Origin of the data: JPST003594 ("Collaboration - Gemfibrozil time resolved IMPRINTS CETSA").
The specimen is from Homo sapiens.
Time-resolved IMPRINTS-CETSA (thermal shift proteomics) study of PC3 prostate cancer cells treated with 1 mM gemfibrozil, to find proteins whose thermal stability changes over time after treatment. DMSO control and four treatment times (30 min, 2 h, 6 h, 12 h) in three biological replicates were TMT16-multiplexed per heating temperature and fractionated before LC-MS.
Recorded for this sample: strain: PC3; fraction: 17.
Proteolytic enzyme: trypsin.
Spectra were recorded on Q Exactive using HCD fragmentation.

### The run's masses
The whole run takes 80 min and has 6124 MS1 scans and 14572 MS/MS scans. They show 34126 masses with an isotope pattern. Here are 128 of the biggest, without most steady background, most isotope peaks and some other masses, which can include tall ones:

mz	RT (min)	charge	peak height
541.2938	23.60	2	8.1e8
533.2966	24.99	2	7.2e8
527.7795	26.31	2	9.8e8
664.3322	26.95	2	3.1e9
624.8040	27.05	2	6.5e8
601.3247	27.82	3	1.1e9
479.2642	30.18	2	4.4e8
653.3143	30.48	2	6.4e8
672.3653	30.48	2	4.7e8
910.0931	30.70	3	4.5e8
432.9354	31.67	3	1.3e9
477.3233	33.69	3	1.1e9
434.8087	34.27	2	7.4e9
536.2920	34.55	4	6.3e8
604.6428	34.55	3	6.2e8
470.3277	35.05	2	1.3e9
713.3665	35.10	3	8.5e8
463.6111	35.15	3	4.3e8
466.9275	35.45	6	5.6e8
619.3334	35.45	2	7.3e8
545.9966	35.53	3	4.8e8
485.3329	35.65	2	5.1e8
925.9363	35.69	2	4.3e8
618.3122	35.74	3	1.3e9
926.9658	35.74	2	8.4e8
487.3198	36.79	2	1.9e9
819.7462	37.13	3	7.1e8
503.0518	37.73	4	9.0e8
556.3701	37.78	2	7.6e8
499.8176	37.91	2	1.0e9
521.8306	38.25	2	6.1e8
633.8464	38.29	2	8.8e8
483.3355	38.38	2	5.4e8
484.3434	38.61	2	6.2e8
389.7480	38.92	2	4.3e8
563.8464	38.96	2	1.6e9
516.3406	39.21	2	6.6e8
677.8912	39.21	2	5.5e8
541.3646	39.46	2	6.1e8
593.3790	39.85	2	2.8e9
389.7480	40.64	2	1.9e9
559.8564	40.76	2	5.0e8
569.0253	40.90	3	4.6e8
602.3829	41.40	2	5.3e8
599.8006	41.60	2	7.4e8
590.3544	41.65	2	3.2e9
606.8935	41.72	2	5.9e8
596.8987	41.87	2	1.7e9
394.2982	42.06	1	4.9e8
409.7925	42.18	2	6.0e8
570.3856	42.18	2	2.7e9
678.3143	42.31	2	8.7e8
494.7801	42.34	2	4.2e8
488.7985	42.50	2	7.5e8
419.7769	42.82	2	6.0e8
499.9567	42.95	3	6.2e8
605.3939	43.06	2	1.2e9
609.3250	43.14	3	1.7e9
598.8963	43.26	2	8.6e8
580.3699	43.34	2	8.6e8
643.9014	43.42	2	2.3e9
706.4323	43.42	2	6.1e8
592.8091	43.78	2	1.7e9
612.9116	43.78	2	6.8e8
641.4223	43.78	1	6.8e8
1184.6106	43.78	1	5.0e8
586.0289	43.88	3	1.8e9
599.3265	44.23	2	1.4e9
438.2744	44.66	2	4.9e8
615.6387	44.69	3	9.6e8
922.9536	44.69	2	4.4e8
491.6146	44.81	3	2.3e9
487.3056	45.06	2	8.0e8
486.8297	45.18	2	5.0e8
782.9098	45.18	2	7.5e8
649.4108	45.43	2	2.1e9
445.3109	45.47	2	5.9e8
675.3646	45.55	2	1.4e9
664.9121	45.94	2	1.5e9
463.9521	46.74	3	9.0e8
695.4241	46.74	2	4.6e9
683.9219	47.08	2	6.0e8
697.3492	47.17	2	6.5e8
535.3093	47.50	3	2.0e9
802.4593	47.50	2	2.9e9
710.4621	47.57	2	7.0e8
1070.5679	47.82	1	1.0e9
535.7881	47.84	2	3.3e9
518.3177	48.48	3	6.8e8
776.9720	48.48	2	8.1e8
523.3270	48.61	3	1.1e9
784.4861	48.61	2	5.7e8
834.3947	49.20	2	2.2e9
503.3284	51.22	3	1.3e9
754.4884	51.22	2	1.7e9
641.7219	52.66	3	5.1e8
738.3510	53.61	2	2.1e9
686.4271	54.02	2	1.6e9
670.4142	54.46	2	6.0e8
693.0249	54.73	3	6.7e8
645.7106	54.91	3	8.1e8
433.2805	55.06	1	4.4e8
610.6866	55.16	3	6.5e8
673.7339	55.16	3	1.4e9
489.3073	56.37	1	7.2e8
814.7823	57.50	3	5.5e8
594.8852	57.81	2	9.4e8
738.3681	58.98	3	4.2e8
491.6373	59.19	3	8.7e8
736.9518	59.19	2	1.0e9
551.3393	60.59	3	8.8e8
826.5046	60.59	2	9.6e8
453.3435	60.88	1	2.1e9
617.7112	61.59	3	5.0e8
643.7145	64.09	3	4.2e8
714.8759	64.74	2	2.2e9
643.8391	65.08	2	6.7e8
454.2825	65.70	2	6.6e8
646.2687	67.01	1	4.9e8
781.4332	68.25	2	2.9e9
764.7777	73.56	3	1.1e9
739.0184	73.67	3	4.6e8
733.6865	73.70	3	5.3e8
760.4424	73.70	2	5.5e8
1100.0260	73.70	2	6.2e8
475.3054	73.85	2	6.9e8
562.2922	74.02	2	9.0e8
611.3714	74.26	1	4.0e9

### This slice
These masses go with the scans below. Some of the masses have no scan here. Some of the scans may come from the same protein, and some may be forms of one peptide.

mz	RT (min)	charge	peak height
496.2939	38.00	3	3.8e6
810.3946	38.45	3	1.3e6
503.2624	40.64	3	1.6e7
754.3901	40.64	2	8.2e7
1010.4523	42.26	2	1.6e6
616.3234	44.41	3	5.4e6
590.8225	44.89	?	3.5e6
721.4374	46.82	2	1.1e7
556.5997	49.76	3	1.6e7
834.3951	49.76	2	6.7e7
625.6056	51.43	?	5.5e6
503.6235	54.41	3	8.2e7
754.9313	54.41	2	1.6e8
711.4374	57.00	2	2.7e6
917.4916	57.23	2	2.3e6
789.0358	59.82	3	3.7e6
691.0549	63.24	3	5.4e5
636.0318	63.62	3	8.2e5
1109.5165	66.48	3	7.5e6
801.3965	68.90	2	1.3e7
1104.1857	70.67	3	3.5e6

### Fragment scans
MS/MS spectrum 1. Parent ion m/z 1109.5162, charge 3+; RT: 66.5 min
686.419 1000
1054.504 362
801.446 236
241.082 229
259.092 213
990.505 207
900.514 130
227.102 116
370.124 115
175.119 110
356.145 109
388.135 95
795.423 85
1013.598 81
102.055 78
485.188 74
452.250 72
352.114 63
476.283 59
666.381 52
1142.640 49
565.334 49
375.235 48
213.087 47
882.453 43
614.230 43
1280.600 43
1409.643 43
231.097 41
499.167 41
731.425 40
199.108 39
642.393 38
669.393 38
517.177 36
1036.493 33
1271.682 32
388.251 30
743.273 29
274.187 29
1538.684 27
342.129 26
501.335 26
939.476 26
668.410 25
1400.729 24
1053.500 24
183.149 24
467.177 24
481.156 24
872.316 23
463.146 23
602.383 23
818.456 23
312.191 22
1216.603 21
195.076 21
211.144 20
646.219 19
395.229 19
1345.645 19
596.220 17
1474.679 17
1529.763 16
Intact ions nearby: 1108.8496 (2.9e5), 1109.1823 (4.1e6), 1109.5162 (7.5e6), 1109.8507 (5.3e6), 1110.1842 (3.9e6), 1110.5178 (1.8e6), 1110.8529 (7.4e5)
Rank 1: [TMTpro]-M[Oxidation]LTESGDPEEEEEEEEELVDPLTTVR selected as M+1
How sure: very high, 99%
Fragment ions: immonium E 102.055; y1 175.119; internal-PL-CO 183.149; internal-PE-CO 199.108; internal-PL 211.144; internal-DP 213.087; internal-PE 227.102; internal-TE 231.097; internal-EE-H2O 241.082; internal-EE 259.092; y2 274.187; internal-PLT 312.191; internal-DPE 342.129; internal-PEE 356.145; internal-EEE-H2O 370.124; y3 375.235; internal-EEE 388.135; b1 452.250; y4 476.283; internal-PEEE 485.188; b2-CH4SO 501.335; internal-EEEE 517.177; b2 565.334; b3-CH4SO 602.383; internal-PEEEE 614.230; b3 666.381; y6-H2O 668.410; y6-NH3 669.393; y6 686.419; b4-CH4SO 731.425; internal-PEEEEE 743.273; b4 795.423; y7 801.446; b5-CH4SO 818.456; b5 882.453; y8 900.514; b6 939.476; b7-CH4SO 990.505; y9 1013.598; b7-H2O 1036.493; b7 1054.504; y10 1142.640; b9-CH4SO 1216.603; y11 1271.682; b9 1280.600; b10-CH4SO 1345.645; y12 1400.729; b10 1409.643; b11-CH4SO 1474.679; y13 1529.763; b11 1538.684

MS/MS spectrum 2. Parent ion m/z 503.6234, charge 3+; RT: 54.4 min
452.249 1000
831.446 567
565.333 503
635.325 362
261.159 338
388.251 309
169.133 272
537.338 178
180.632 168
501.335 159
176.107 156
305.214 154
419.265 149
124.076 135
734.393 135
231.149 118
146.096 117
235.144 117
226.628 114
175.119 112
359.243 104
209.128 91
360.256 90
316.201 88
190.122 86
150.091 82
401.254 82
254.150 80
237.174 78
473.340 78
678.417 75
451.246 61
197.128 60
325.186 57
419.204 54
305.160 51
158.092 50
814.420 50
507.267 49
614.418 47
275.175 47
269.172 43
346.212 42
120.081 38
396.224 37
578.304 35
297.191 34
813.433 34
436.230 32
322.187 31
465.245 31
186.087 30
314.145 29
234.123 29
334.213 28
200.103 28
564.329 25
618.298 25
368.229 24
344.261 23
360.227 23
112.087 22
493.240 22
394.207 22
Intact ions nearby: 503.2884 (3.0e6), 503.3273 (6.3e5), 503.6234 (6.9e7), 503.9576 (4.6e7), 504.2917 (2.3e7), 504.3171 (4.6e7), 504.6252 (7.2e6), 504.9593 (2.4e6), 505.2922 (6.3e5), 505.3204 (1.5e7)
Rank 1: [TMTpro]-M[Oxidation]ILPVGAANFR
How sure: very high, 99%
Fragment ions: immonium R-NH3 112.087; immonium F 120.081; y1-NH3 158.092; internal-PV-CO 169.133; y1 175.119; internal-AN 186.087; internal-PV 197.128; internal-GAA 200.103; internal-PVG 254.150; y2-NH3 305.160; intact tag 305.214; internal-GAAN 314.145; y2 322.187; internal-PVGA 325.186; internal-PVGAA 396.224; y3-NH3 419.204; y3 436.230; b1 452.249; b2-CH4SO 501.335; y4 507.267; a2 537.338; b2 565.333; y5 578.304; b3-CH4SO 614.418; y6-NH3 618.298; y6 635.325; b3 678.417; y7 734.393; y8-NH3 814.420; y8 831.446

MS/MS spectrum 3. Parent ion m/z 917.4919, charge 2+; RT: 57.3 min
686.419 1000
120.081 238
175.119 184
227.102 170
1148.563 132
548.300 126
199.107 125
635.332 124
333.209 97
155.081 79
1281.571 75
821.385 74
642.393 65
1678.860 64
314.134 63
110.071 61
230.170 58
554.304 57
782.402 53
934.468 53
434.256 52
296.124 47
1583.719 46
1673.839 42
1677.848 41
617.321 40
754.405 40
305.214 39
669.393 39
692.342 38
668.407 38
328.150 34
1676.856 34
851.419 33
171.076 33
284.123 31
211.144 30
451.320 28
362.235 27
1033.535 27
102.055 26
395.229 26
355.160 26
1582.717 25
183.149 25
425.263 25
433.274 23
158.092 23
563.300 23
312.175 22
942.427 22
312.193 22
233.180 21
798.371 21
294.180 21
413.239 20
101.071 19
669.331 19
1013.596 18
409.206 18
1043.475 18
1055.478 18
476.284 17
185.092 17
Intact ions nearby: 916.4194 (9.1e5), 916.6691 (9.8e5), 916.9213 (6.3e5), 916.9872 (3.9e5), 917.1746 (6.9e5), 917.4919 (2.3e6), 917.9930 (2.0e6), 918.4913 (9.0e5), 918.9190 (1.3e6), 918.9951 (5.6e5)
Rank 1: [TMTpro]-EEEELVDPLTTVR
How sure: very high, 99%
Fragment ions: immonium E 102.055; y1-NH3 158.092; y1 175.119; internal-PL-CO 183.149; internal-PL 211.144; internal-PLT-H2O 294.180; intact tag 305.214; internal-PLT 312.193; internal-PLTT 413.239; b1 434.256; y4 476.284; b2 563.300; y6-H2O 668.407; y6-NH3 669.393; y6 686.419; b3 692.342; b4 821.385; b5 934.468; y9 1013.596; b6 1033.535; b7 1148.563

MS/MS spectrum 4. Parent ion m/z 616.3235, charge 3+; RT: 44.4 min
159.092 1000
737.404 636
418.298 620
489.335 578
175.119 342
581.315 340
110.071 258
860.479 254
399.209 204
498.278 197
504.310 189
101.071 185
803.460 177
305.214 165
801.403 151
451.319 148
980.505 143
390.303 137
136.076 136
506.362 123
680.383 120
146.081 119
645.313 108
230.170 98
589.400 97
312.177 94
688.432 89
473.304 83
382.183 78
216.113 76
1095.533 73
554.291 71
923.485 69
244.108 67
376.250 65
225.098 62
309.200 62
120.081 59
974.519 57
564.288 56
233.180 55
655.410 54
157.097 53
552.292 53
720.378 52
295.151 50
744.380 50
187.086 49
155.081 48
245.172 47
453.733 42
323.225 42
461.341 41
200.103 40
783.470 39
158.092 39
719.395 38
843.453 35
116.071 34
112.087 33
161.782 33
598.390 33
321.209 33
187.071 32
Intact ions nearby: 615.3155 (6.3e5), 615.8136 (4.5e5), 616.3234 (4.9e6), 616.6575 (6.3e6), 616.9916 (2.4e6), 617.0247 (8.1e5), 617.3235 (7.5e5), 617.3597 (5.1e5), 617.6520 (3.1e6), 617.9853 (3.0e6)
Rank 1: [TMTpro]-LAQAN[Deamidated]GWGVM[Oxidation]VSHR
How sure: very high, 99%
Fragment ions: immonium Q 101.071; immonium H 110.071; immonium R-NH3 112.087; internal-GV 157.097; y1-NH3 158.092; immonium W 159.092; y1 175.119; internal-AN[Deamidated] 187.071; internal-AQ 200.103; internal-GW-CO 216.113; internal-SH 225.098; internal-GW 244.108; y2-NH3 295.151; intact tag 305.214; y2 312.177; y3-NH3 382.183; a1 390.303; y3 399.209; b1 418.298; a2 461.341; b2 489.335; y4 498.278; y5-CH4SO 581.315; a3 589.400; y5 645.313; y6-CH4SO 680.383; b4 688.432; y7-CH4SO 737.404; y6 744.380; y7 801.403; b5 803.460; b6-NH3 843.453; b6 860.479; y8-CH4SO 923.485; y9-CH4SO 980.505; y10-CH4SO 1095.533

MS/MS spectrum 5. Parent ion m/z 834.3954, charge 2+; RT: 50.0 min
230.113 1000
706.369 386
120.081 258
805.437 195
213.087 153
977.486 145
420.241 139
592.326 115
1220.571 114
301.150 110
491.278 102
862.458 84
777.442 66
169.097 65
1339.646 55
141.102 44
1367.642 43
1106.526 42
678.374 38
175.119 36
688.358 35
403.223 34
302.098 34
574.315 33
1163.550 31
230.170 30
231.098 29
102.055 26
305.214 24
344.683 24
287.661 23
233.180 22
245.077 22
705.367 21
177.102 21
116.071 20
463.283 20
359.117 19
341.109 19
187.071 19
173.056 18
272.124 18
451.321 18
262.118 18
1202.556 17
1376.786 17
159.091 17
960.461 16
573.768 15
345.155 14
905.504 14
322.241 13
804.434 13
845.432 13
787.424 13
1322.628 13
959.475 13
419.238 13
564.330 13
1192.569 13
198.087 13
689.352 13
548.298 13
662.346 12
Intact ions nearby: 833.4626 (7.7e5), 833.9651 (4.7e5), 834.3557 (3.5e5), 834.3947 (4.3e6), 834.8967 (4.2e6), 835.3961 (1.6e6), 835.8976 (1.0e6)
Rank 1: [TMTpro]-DATNVGDEGGFAPN
How sure: very high, 99%
Fragment ions: immonium E 102.055; immonium F 120.081; internal-AP-CO 141.102; internal-AP 169.097; internal-GD 173.056; internal-EG 187.071; y2-NH3 213.087; y2 230.113; internal-DE 245.077; internal-GGF 262.118; internal-VGD 272.124; y3 301.150; internal-GDE 302.098; intact tag 305.214; internal-GDEG 359.117; b1 420.241; a2 463.283; b2 491.278; a3 564.330; b3-H2O 574.315; b3 592.326; a4 678.374; b4-H2O 688.358; b4 706.369; a5 777.442; b5-H2O 787.424; b5 805.437; b6-NH3 845.432; b6 862.458; b7-H2O 959.475; b7-NH3 960.461; b7 977.486; b8 1106.526; b9 1163.550; a10 1192.569; b10-H2O 1202.556; b10 1220.571; a11 1339.646; b11 1367.642

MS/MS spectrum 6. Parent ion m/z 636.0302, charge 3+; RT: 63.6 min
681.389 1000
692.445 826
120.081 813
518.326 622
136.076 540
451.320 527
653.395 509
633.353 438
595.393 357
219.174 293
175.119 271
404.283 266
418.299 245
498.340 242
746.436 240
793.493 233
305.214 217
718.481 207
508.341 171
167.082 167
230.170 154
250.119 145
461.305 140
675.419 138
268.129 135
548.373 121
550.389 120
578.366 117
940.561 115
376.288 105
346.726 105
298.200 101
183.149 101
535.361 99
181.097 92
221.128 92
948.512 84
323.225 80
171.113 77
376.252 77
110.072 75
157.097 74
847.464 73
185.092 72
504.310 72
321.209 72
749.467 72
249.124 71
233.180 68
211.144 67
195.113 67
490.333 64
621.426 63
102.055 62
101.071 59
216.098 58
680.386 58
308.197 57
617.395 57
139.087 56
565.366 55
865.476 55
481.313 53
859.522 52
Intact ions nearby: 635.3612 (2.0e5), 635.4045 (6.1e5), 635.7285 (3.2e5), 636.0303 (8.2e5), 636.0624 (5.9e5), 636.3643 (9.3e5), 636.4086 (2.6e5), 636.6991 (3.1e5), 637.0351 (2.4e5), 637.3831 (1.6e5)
Rank 1: [TMTpro]-VGGYPSTFTPPPLLR
How sure: very high, 99%
Fragment ions: immonium F 120.081; immonium Y 136.076; internal-PS-CO 157.097; internal-PS-H2O 167.082; y1 175.119; internal-PL-CO 183.149; internal-PS 185.092; internal-PP 195.113; internal-PL 211.144; internal-TF-CO 221.128; internal-TF 249.124; y5(2+) 298.200; intact tag 305.214; internal-PPL 308.197; y6(2+) 346.726; a1 376.288; b1 404.283; b2 461.305; y4-NH3 481.313; a3 490.333; y4 498.340; b3 518.326; y5-NH3 578.366; y5 595.393; a4 653.395; y6-NH3 675.419; b4 681.389; y6 692.445; y7 793.493; b6-H2O 847.464; b6 865.476; y8 940.561; b7-H2O 948.512

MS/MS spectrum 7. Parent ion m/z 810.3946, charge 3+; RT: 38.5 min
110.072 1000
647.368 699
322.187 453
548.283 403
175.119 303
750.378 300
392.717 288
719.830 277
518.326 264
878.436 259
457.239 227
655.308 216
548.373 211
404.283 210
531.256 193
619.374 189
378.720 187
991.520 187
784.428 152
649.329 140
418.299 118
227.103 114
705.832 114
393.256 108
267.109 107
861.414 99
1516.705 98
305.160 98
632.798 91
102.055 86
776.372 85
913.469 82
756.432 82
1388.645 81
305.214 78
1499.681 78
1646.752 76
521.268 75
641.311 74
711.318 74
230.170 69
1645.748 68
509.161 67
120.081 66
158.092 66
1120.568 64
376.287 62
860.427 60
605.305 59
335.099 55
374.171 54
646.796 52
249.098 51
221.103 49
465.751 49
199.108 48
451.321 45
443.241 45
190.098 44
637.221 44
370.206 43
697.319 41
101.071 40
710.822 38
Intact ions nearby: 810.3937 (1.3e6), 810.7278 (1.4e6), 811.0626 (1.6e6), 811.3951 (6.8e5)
Rank 1: [TMTpro]-VNEHEQD[Dehydrated]GNELQTTPEFR
How sure: high, 85%
Alternatives: none of these, very low, 15%
Fragment ions: immonium Q 101.071; immonium E 102.055; immonium H 110.072; immonium F 120.081; y1-NH3 158.092; y1 175.119; internal-TP 199.108; internal-PE 227.103; internal-EH-H2O 249.098; internal-EH 267.109; y2-NH3 305.160; intact tag 305.214; y2 322.187; internal-PEF 374.171; a1 376.287; b4(2+) 392.717; b1 404.283; b5(2+) 457.239; b2 518.326; b6(2+) 521.268; y4-NH3 531.256; y4 548.283; a3 619.374; b9-NH3(2+) 646.796; b3 647.368; y5 649.329; b9(2+) 655.308; b10-H2O(2+) 710.822; b10-NH3(2+) 711.318; b10(2+) 719.830; y6 750.378; a4 756.432; b11(2+) 776.372; b4 784.428; y7-H2O 860.427; y7-NH3 861.414; y7 878.436; b5 913.469; y8 991.520; y9 1120.568; y12 1388.645; y13-NH3 1499.681; y13 1516.705; y14 1645.748; y14+i 1646.752

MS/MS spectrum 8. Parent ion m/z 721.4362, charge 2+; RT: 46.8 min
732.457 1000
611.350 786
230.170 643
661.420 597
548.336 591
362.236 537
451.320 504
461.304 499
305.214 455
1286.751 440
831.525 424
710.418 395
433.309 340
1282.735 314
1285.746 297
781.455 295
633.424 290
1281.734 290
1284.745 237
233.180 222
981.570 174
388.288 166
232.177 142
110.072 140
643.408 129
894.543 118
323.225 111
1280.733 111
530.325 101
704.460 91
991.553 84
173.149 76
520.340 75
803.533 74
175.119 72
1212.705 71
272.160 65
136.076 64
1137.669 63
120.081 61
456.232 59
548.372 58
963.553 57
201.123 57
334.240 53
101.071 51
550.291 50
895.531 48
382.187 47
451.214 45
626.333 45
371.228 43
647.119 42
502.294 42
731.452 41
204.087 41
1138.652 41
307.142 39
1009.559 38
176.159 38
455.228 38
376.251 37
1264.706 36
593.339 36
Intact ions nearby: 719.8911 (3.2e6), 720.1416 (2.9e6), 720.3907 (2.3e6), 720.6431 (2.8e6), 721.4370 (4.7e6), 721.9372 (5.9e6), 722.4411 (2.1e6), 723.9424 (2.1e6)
Rank 1: [TMTpro]-GVSLAVC[Carbamidomethyl]K[TMTpro]
How sure: very high, 99%
Fragment ions: internal-SL 201.123; internal-SLA 272.160; intact tag 305.214; a1 334.240; b1 362.236; internal-VSLA 371.228; a2 433.309; y1 451.320; b2 461.304; a3 520.340; b3-H2O 530.325; b3 548.336; y2-H2O 593.339; y2 611.350; a4 633.424; b4-H2O 643.408; b4 661.420; a5 704.460; y3 710.418; b5 732.457; y4 781.455; a6 803.533; b6 831.525; y5 894.543; y6-H2O 963.553; y6 981.570; b7 991.553

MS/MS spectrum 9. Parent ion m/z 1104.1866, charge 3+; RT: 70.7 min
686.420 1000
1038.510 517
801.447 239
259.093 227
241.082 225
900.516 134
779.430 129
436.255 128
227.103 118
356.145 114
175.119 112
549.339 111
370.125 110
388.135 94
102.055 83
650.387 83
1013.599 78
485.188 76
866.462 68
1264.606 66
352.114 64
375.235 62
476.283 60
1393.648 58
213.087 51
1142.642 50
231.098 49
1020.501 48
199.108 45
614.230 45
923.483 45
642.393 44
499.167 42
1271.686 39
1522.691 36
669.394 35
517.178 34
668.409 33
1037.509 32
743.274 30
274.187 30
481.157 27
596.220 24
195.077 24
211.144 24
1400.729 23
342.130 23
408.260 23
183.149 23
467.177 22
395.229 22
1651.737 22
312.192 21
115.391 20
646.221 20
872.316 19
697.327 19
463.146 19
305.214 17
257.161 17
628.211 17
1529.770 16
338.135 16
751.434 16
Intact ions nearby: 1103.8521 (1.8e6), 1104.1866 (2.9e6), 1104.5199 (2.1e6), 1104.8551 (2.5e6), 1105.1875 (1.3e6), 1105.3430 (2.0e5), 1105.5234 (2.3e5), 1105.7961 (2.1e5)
Rank 1: [TMTpro]-MLTESGDPEEEEEEEEELVDPLTTVR selected as M+1
How sure: very high, 99%
Fragment ions: immonium E 102.055; y1 175.119; internal-PL-CO 183.149; internal-PE-CO 199.108; internal-PL 211.144; internal-DP 213.087; internal-PE 227.103; internal-TE 231.098; internal-EE-H2O 241.082; y2-NH3 257.161; internal-EE 259.093; y2 274.187; intact tag 305.214; internal-PLT 312.192; internal-PEE-H2O 338.135; internal-DPE 342.130; internal-PEE 356.145; internal-EEE-H2O 370.125; y3 375.235; internal-EEE 388.135; a1 408.260; b1 436.255; y4 476.283; internal-PEEE 485.188; internal-EEEE 517.178; b2 549.339; internal-PEEEE 614.230; b3 650.387; y6-H2O 668.409; y6-NH3 669.394; y6 686.420; internal-PEEEEE 743.274; a4 751.434; b4 779.430; y7 801.447; b5 866.462; y8 900.516; b6 923.483; y9 1013.599; b7-H2O 1020.501; b7 1038.510; y10 1142.642; b9 1264.606; y11 1271.686; b10 1393.648; y12 1400.729; b11 1522.691; y13 1529.770; b12 1651.737

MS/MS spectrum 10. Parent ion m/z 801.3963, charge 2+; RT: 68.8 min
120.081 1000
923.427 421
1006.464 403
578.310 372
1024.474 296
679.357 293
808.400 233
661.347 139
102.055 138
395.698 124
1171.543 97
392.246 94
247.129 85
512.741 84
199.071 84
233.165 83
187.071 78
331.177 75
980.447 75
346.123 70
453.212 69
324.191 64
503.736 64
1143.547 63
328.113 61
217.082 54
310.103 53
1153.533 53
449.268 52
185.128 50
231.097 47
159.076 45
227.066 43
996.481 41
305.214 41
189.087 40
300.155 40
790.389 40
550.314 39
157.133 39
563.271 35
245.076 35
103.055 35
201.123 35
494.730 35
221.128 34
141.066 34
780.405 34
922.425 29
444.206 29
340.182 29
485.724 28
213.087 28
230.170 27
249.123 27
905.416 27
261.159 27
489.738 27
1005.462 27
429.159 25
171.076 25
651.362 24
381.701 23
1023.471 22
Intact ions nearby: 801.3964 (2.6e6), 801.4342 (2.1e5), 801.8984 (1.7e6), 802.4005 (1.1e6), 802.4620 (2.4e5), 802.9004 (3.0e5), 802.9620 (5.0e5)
Rank 1: [TMTpro]-SGETEDTFIADL
How sure: very high, 99%
Fragment ions: immonium E 102.055; immonium F 120.081; internal-IA-CO 157.133; internal-GE-CO 159.076; internal-IA 185.128; internal-GE 187.071; internal-DT-CO 189.087; internal-DT-H2O 199.071; internal-ET-H2O 213.087; internal-DT 217.082; internal-TF-CO 221.128; internal-ED-H2O 227.066; internal-ET 231.097; internal-FI-CO 233.165; internal-ED 245.076; y2 247.129; internal-TF 249.123; internal-FI 261.159; y3-H2O 300.155; intact tag 305.214; internal-TED-H2O 328.113; internal-TED 346.123; b1 392.246; b2 449.268; a3 550.314; b3 578.310; a4 651.362; b4-H2O 661.347; b4 679.357; a5 780.405; b5-H2O 790.389; b5 808.400; b6-H2O 905.416; b6 923.427; a7 996.481; b7-H2O 1006.464; b7 1024.474; a8 1143.547; y10 1153.533; b8 1171.543

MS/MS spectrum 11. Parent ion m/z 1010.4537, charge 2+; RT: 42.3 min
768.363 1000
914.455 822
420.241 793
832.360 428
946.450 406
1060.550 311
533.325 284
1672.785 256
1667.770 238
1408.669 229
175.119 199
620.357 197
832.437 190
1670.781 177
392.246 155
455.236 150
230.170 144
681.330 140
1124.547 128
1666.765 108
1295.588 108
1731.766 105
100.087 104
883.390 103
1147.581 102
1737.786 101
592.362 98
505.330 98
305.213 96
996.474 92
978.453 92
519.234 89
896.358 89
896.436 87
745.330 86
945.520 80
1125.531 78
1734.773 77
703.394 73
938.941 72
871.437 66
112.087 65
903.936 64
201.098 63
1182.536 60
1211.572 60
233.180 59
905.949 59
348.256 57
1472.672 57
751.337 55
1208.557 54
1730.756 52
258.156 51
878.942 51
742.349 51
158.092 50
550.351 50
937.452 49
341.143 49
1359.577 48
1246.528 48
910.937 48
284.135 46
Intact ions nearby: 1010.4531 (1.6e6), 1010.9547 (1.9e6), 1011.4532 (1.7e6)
Rank 1: [TMTpro]-DISM[Oxidation]EIDSPENM[Dioxidation]MR
How sure: low, 50%
Alternatives: [TMTpro]-DISM[Oxidation]EIDSPENMM[Dioxidation]R, low, 40%; none of these, very low, 10%
Too few site-determining ions to place the modification firmly.
Fragment ions for the first candidate: immonium R-NH3 112.087; y1-NH3 158.092; y1 175.119; intact tag 305.213; internal-PEN 341.143; a1 392.246; b1 420.241; a2 505.330; b2 533.325; a3 592.362; b3 620.357; b4-CH4SO 703.394; b5-CH4SO 832.437; y7 896.358; b5 896.436; b6-CH4SO 945.520; prec-CH4SO(2+) 978.453; b7-CH4SO 1060.550; b7 1124.547; b8-CH4SO 1147.581; b8 1211.572

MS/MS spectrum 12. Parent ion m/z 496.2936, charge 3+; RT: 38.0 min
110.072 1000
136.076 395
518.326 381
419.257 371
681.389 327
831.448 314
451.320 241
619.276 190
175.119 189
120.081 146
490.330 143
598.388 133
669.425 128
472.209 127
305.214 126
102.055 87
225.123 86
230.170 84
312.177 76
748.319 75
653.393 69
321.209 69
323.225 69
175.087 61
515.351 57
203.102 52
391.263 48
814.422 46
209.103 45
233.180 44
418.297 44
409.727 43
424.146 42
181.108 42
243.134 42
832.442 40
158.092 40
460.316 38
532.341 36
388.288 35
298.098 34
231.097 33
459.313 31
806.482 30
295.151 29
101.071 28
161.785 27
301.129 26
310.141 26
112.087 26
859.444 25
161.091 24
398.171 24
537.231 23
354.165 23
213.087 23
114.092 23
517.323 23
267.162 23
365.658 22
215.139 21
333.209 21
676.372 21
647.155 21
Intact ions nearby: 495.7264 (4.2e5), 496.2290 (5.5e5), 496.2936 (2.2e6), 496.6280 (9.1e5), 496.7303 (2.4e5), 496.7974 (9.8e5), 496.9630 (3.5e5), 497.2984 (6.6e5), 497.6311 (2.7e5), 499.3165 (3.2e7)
Rank 1: [TMTpro]-NVYHAFK[TMTpro]
How sure: very high, 99%
Fragment ions: immonium H 110.072; immonium F 120.081; immonium Y 136.076; internal-HA-CO 181.108; internal-HA 209.103; internal-YH 301.129; intact tag 305.214; a1 391.263; b4(2+) 409.727; b1 419.257; y1 451.320; a2 490.330; b2 518.326; y2 598.388; a3 653.393; y3 669.425; b3 681.389; y4 806.482

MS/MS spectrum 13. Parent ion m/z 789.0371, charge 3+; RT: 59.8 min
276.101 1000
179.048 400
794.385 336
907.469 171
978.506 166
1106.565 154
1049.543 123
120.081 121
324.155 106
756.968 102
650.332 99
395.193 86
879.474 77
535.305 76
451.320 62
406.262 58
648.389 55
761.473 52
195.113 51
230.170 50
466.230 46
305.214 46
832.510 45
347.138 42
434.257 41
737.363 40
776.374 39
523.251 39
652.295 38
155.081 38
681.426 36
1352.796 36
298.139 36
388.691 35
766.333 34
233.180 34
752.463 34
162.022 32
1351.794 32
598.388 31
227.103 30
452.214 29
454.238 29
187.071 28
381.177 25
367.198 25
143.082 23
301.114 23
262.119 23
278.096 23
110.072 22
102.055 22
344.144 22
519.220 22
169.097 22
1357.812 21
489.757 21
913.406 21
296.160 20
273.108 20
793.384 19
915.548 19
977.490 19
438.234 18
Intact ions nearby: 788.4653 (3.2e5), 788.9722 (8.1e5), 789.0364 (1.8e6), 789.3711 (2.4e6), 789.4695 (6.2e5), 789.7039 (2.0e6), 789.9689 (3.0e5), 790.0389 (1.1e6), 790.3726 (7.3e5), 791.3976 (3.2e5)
Rank 1: [TMTpro]-TEDSGLAAGPPEAAGENFAPC[Carbamidomethyl]
How sure: very high, 99%
Fragment ions: immonium E 102.055; immonium F 120.081; internal-AA 143.082; internal-GP 155.081; internal-AP 169.097; y1 179.048; internal-GE 187.071; internal-PP 195.113; internal-PE 227.103; internal-NF 262.119; y2 276.101; internal-PEA 298.139; internal-GEN 301.114; intact tag 305.214; internal-PPE 324.155; y3 347.138; internal-GPPE 381.177; internal-PPEA 395.193; b1 406.262; internal-PPEAA 466.230; internal-PPEAAG 523.251; b2 535.305; b3 650.332; b4 737.363; b5-H2O 776.374; b5 794.385; a6 879.474; b6 907.469; b7 978.506; b8 1049.543; b9 1106.565

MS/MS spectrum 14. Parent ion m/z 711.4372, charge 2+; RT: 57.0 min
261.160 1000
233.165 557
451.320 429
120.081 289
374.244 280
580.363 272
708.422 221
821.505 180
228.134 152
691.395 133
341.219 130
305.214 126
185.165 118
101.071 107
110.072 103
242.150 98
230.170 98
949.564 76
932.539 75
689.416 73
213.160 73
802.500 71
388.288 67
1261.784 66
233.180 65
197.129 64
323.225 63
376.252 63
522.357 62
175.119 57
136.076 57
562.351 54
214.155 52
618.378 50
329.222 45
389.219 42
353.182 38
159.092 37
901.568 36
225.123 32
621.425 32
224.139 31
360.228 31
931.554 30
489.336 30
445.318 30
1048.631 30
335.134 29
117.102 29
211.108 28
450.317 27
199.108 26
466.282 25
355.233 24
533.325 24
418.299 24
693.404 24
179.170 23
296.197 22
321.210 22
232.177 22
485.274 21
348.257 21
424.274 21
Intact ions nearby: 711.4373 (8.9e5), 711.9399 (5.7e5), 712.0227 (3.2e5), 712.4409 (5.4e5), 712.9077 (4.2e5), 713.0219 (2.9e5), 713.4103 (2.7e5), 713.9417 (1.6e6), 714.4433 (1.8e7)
Rank 1: LFLVQLQEK[TMTpro]
How sure: very high, 99%
Fragment ions: immonium Q 101.071; immonium F 120.081; internal-LV-CO 185.165; internal-LV 213.160; internal-QL-CO 214.155; internal-VQ 228.134; a2 233.165; internal-QL 242.150; b2 261.160; intact tag 305.214; internal-LVQ 341.219; internal-FLV 360.228; b3 374.244; y1 451.320; y5-H2O(2+) 466.282; y2-H2O 562.351; y2 580.363; y3-NH3 691.395; y3 708.422; y4 821.505; y5-H2O 931.554; y5-NH3 932.539; y5 949.564; y6 1048.631

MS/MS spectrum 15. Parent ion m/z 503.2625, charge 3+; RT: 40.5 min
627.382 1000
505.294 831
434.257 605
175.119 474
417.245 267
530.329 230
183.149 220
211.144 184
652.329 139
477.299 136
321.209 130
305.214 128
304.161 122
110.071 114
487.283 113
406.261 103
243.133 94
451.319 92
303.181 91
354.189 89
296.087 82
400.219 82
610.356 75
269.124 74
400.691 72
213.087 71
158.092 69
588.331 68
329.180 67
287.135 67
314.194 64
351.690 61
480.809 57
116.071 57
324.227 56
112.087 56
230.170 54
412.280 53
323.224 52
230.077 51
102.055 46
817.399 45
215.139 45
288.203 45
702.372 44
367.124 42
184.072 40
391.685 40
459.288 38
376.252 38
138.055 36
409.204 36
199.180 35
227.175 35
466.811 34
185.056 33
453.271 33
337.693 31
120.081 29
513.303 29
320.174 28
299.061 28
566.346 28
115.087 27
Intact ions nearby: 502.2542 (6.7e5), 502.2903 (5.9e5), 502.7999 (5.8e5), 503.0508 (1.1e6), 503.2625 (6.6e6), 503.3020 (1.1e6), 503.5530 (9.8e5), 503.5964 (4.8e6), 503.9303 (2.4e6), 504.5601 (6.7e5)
Rank 1: [TMTpro]-EAM[Oxidation]NDPLLER
How sure: very high, 99%
Fragment ions: immonium E 102.055; immonium R-NH3 112.087; y1-NH3 158.092; y1 175.119; internal-PL-CO 183.149; internal-LL-CO 199.180; internal-PL 211.144; internal-DP 213.087; internal-LE-CO 215.139; internal-LL 227.175; internal-ND 230.077; internal-LE 243.133; y2-NH3 287.135; y2 304.161; intact tag 305.214; y5(2+) 314.194; internal-PLL 324.227; y3-NH3 400.219; a1 406.261; y3 417.245; b1 434.257; internal-PLLE 453.271; a2 477.299; b2-H2O 487.283; b2 505.294; y4-NH3 513.303; y4 530.329; b3-CH4SO 588.331; y5-NH3 610.356; y5 627.382; b3 652.329; b4-CH4SO 702.372; b5-CH4SO 817.399

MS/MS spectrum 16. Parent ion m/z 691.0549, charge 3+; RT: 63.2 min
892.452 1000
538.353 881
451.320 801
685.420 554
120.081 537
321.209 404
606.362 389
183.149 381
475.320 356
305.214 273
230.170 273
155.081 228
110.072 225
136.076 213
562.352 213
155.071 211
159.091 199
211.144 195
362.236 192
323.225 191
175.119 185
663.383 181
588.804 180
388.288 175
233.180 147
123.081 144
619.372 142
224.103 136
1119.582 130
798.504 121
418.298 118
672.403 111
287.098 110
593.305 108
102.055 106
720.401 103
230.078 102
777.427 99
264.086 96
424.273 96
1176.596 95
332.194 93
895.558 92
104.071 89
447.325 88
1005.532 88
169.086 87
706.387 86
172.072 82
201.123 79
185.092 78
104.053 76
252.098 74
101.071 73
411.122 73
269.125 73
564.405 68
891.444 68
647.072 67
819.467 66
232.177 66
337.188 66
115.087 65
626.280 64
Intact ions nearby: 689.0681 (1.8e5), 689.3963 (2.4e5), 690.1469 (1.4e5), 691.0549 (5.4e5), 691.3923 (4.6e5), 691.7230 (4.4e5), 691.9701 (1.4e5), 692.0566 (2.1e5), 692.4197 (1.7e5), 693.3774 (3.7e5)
Rank 1: [TMTpro]-GLMGGGDINGPLFSK[TMTpro]
How sure: very high, 99%
Fragment ions: immonium M 104.053; immonium F 120.081; internal-GP 155.081; internal-NG 172.072; internal-PL-CO 183.149; internal-PL 211.144; internal-GGD 230.078; internal-NGP 269.125; internal-GGGD 287.098; intact tag 305.214; b1 362.236; a2 447.325; y1 451.320; b2 475.320; y2 538.353; b3 606.362; b4 663.383; y3 685.420; b5 720.401; b6 777.427; y4 798.504; b7 892.452; y5 895.558; b8 1005.532; b9 1119.582; b10 1176.596

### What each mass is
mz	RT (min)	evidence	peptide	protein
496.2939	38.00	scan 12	[TMTpro]-NVYHAFK[TMTpro]	DHX15
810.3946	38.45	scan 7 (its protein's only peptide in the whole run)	[TMTpro]-VNEHEQD[Dehydrated]GNELQTTPEFR	CUSTOS (rests on one peptide)
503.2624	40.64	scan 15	[TMTpro]-EAM[Oxidation]NDPLLER	DHX15
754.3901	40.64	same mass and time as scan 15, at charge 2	[TMTpro]-EAM[Oxidation]NDPLLER	DHX15
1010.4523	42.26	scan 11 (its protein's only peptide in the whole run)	[TMTpro]-DISM[Oxidation]EIDSPENM[Dioxidation]MR (site uncertain)	CCDC6 (rests on one peptide)
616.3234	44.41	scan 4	[TMTpro]-LAQAN[Deamidated]GWGVM[Oxidation]VSHR	ENO1
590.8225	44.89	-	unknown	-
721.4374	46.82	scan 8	[TMTpro]-GVSLAVC[Carbamidomethyl]K[TMTpro]	ENO1 (or a close relative)
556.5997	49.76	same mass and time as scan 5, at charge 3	[TMTpro]-DATNVGDEGGFAPN	ENO1 (or a close relative)
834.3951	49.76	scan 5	[TMTpro]-DATNVGDEGGFAPN	ENO1 (or a close relative)
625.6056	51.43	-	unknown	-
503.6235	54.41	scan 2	[TMTpro]-M[Oxidation]ILPVGAANFR	ENO1
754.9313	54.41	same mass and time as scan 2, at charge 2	[TMTpro]-M[Oxidation]ILPVGAANFR	ENO1
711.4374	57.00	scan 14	LFLVQLQEK[TMTpro]	NUDT21
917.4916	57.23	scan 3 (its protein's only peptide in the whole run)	[TMTpro]-EEEELVDPLTTVR	UQCRHL (or a close relative) (rests on one peptide)
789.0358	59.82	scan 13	[TMTpro]-TEDSGLAAGPPEAAGENFAPC[Carbamidomethyl]	FLYWCH2
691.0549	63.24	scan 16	[TMTpro]-GLMGGGDINGPLFSK[TMTpro]	TP53I3
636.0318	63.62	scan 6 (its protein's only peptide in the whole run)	[TMTpro]-VGGYPSTFTPPPLLR	LAMA5 (rests on one peptide)
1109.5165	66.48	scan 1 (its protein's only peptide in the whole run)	[TMTpro]-M[Oxidation]LTESGDPEEEEEEEEELVDPLTTVR selected as M+1	UQCRHL (or a close relative) (rests on one peptide)
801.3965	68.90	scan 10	[TMTpro]-SGETEDTFIADL	ENO1 (or a close relative)
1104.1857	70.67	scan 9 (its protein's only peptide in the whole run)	[TMTpro]-MLTESGDPEEEEEEEEELVDPLTTVR selected as M+1	UQCRHL (or a close relative) (rests on one peptide)

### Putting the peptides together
- Scans 1, 3 and 9: 2 peptides of Cytochrome b-c1 complex subunit 6-like, mitochondrial (UQCRHL, A0A096LP55). These scans cover residues 9-34 of its 91 residues. Each could also come from a close relative.
- Scans 2, 4, 5, 8 and 10: 5 peptides of Alpha-enolase (ENO1, P06733). These scans cover residues 113-120, 169-179, 203-216 and 359-384 of its 434 residues. 3 of the peptides could also come from a close relative.
- Scans 12 and 15: 2 peptides of ATP-dependent RNA helicase DHX15 (DHX15, O43143). These scans cover residues 244-253 and 629-635 of its 795 residues.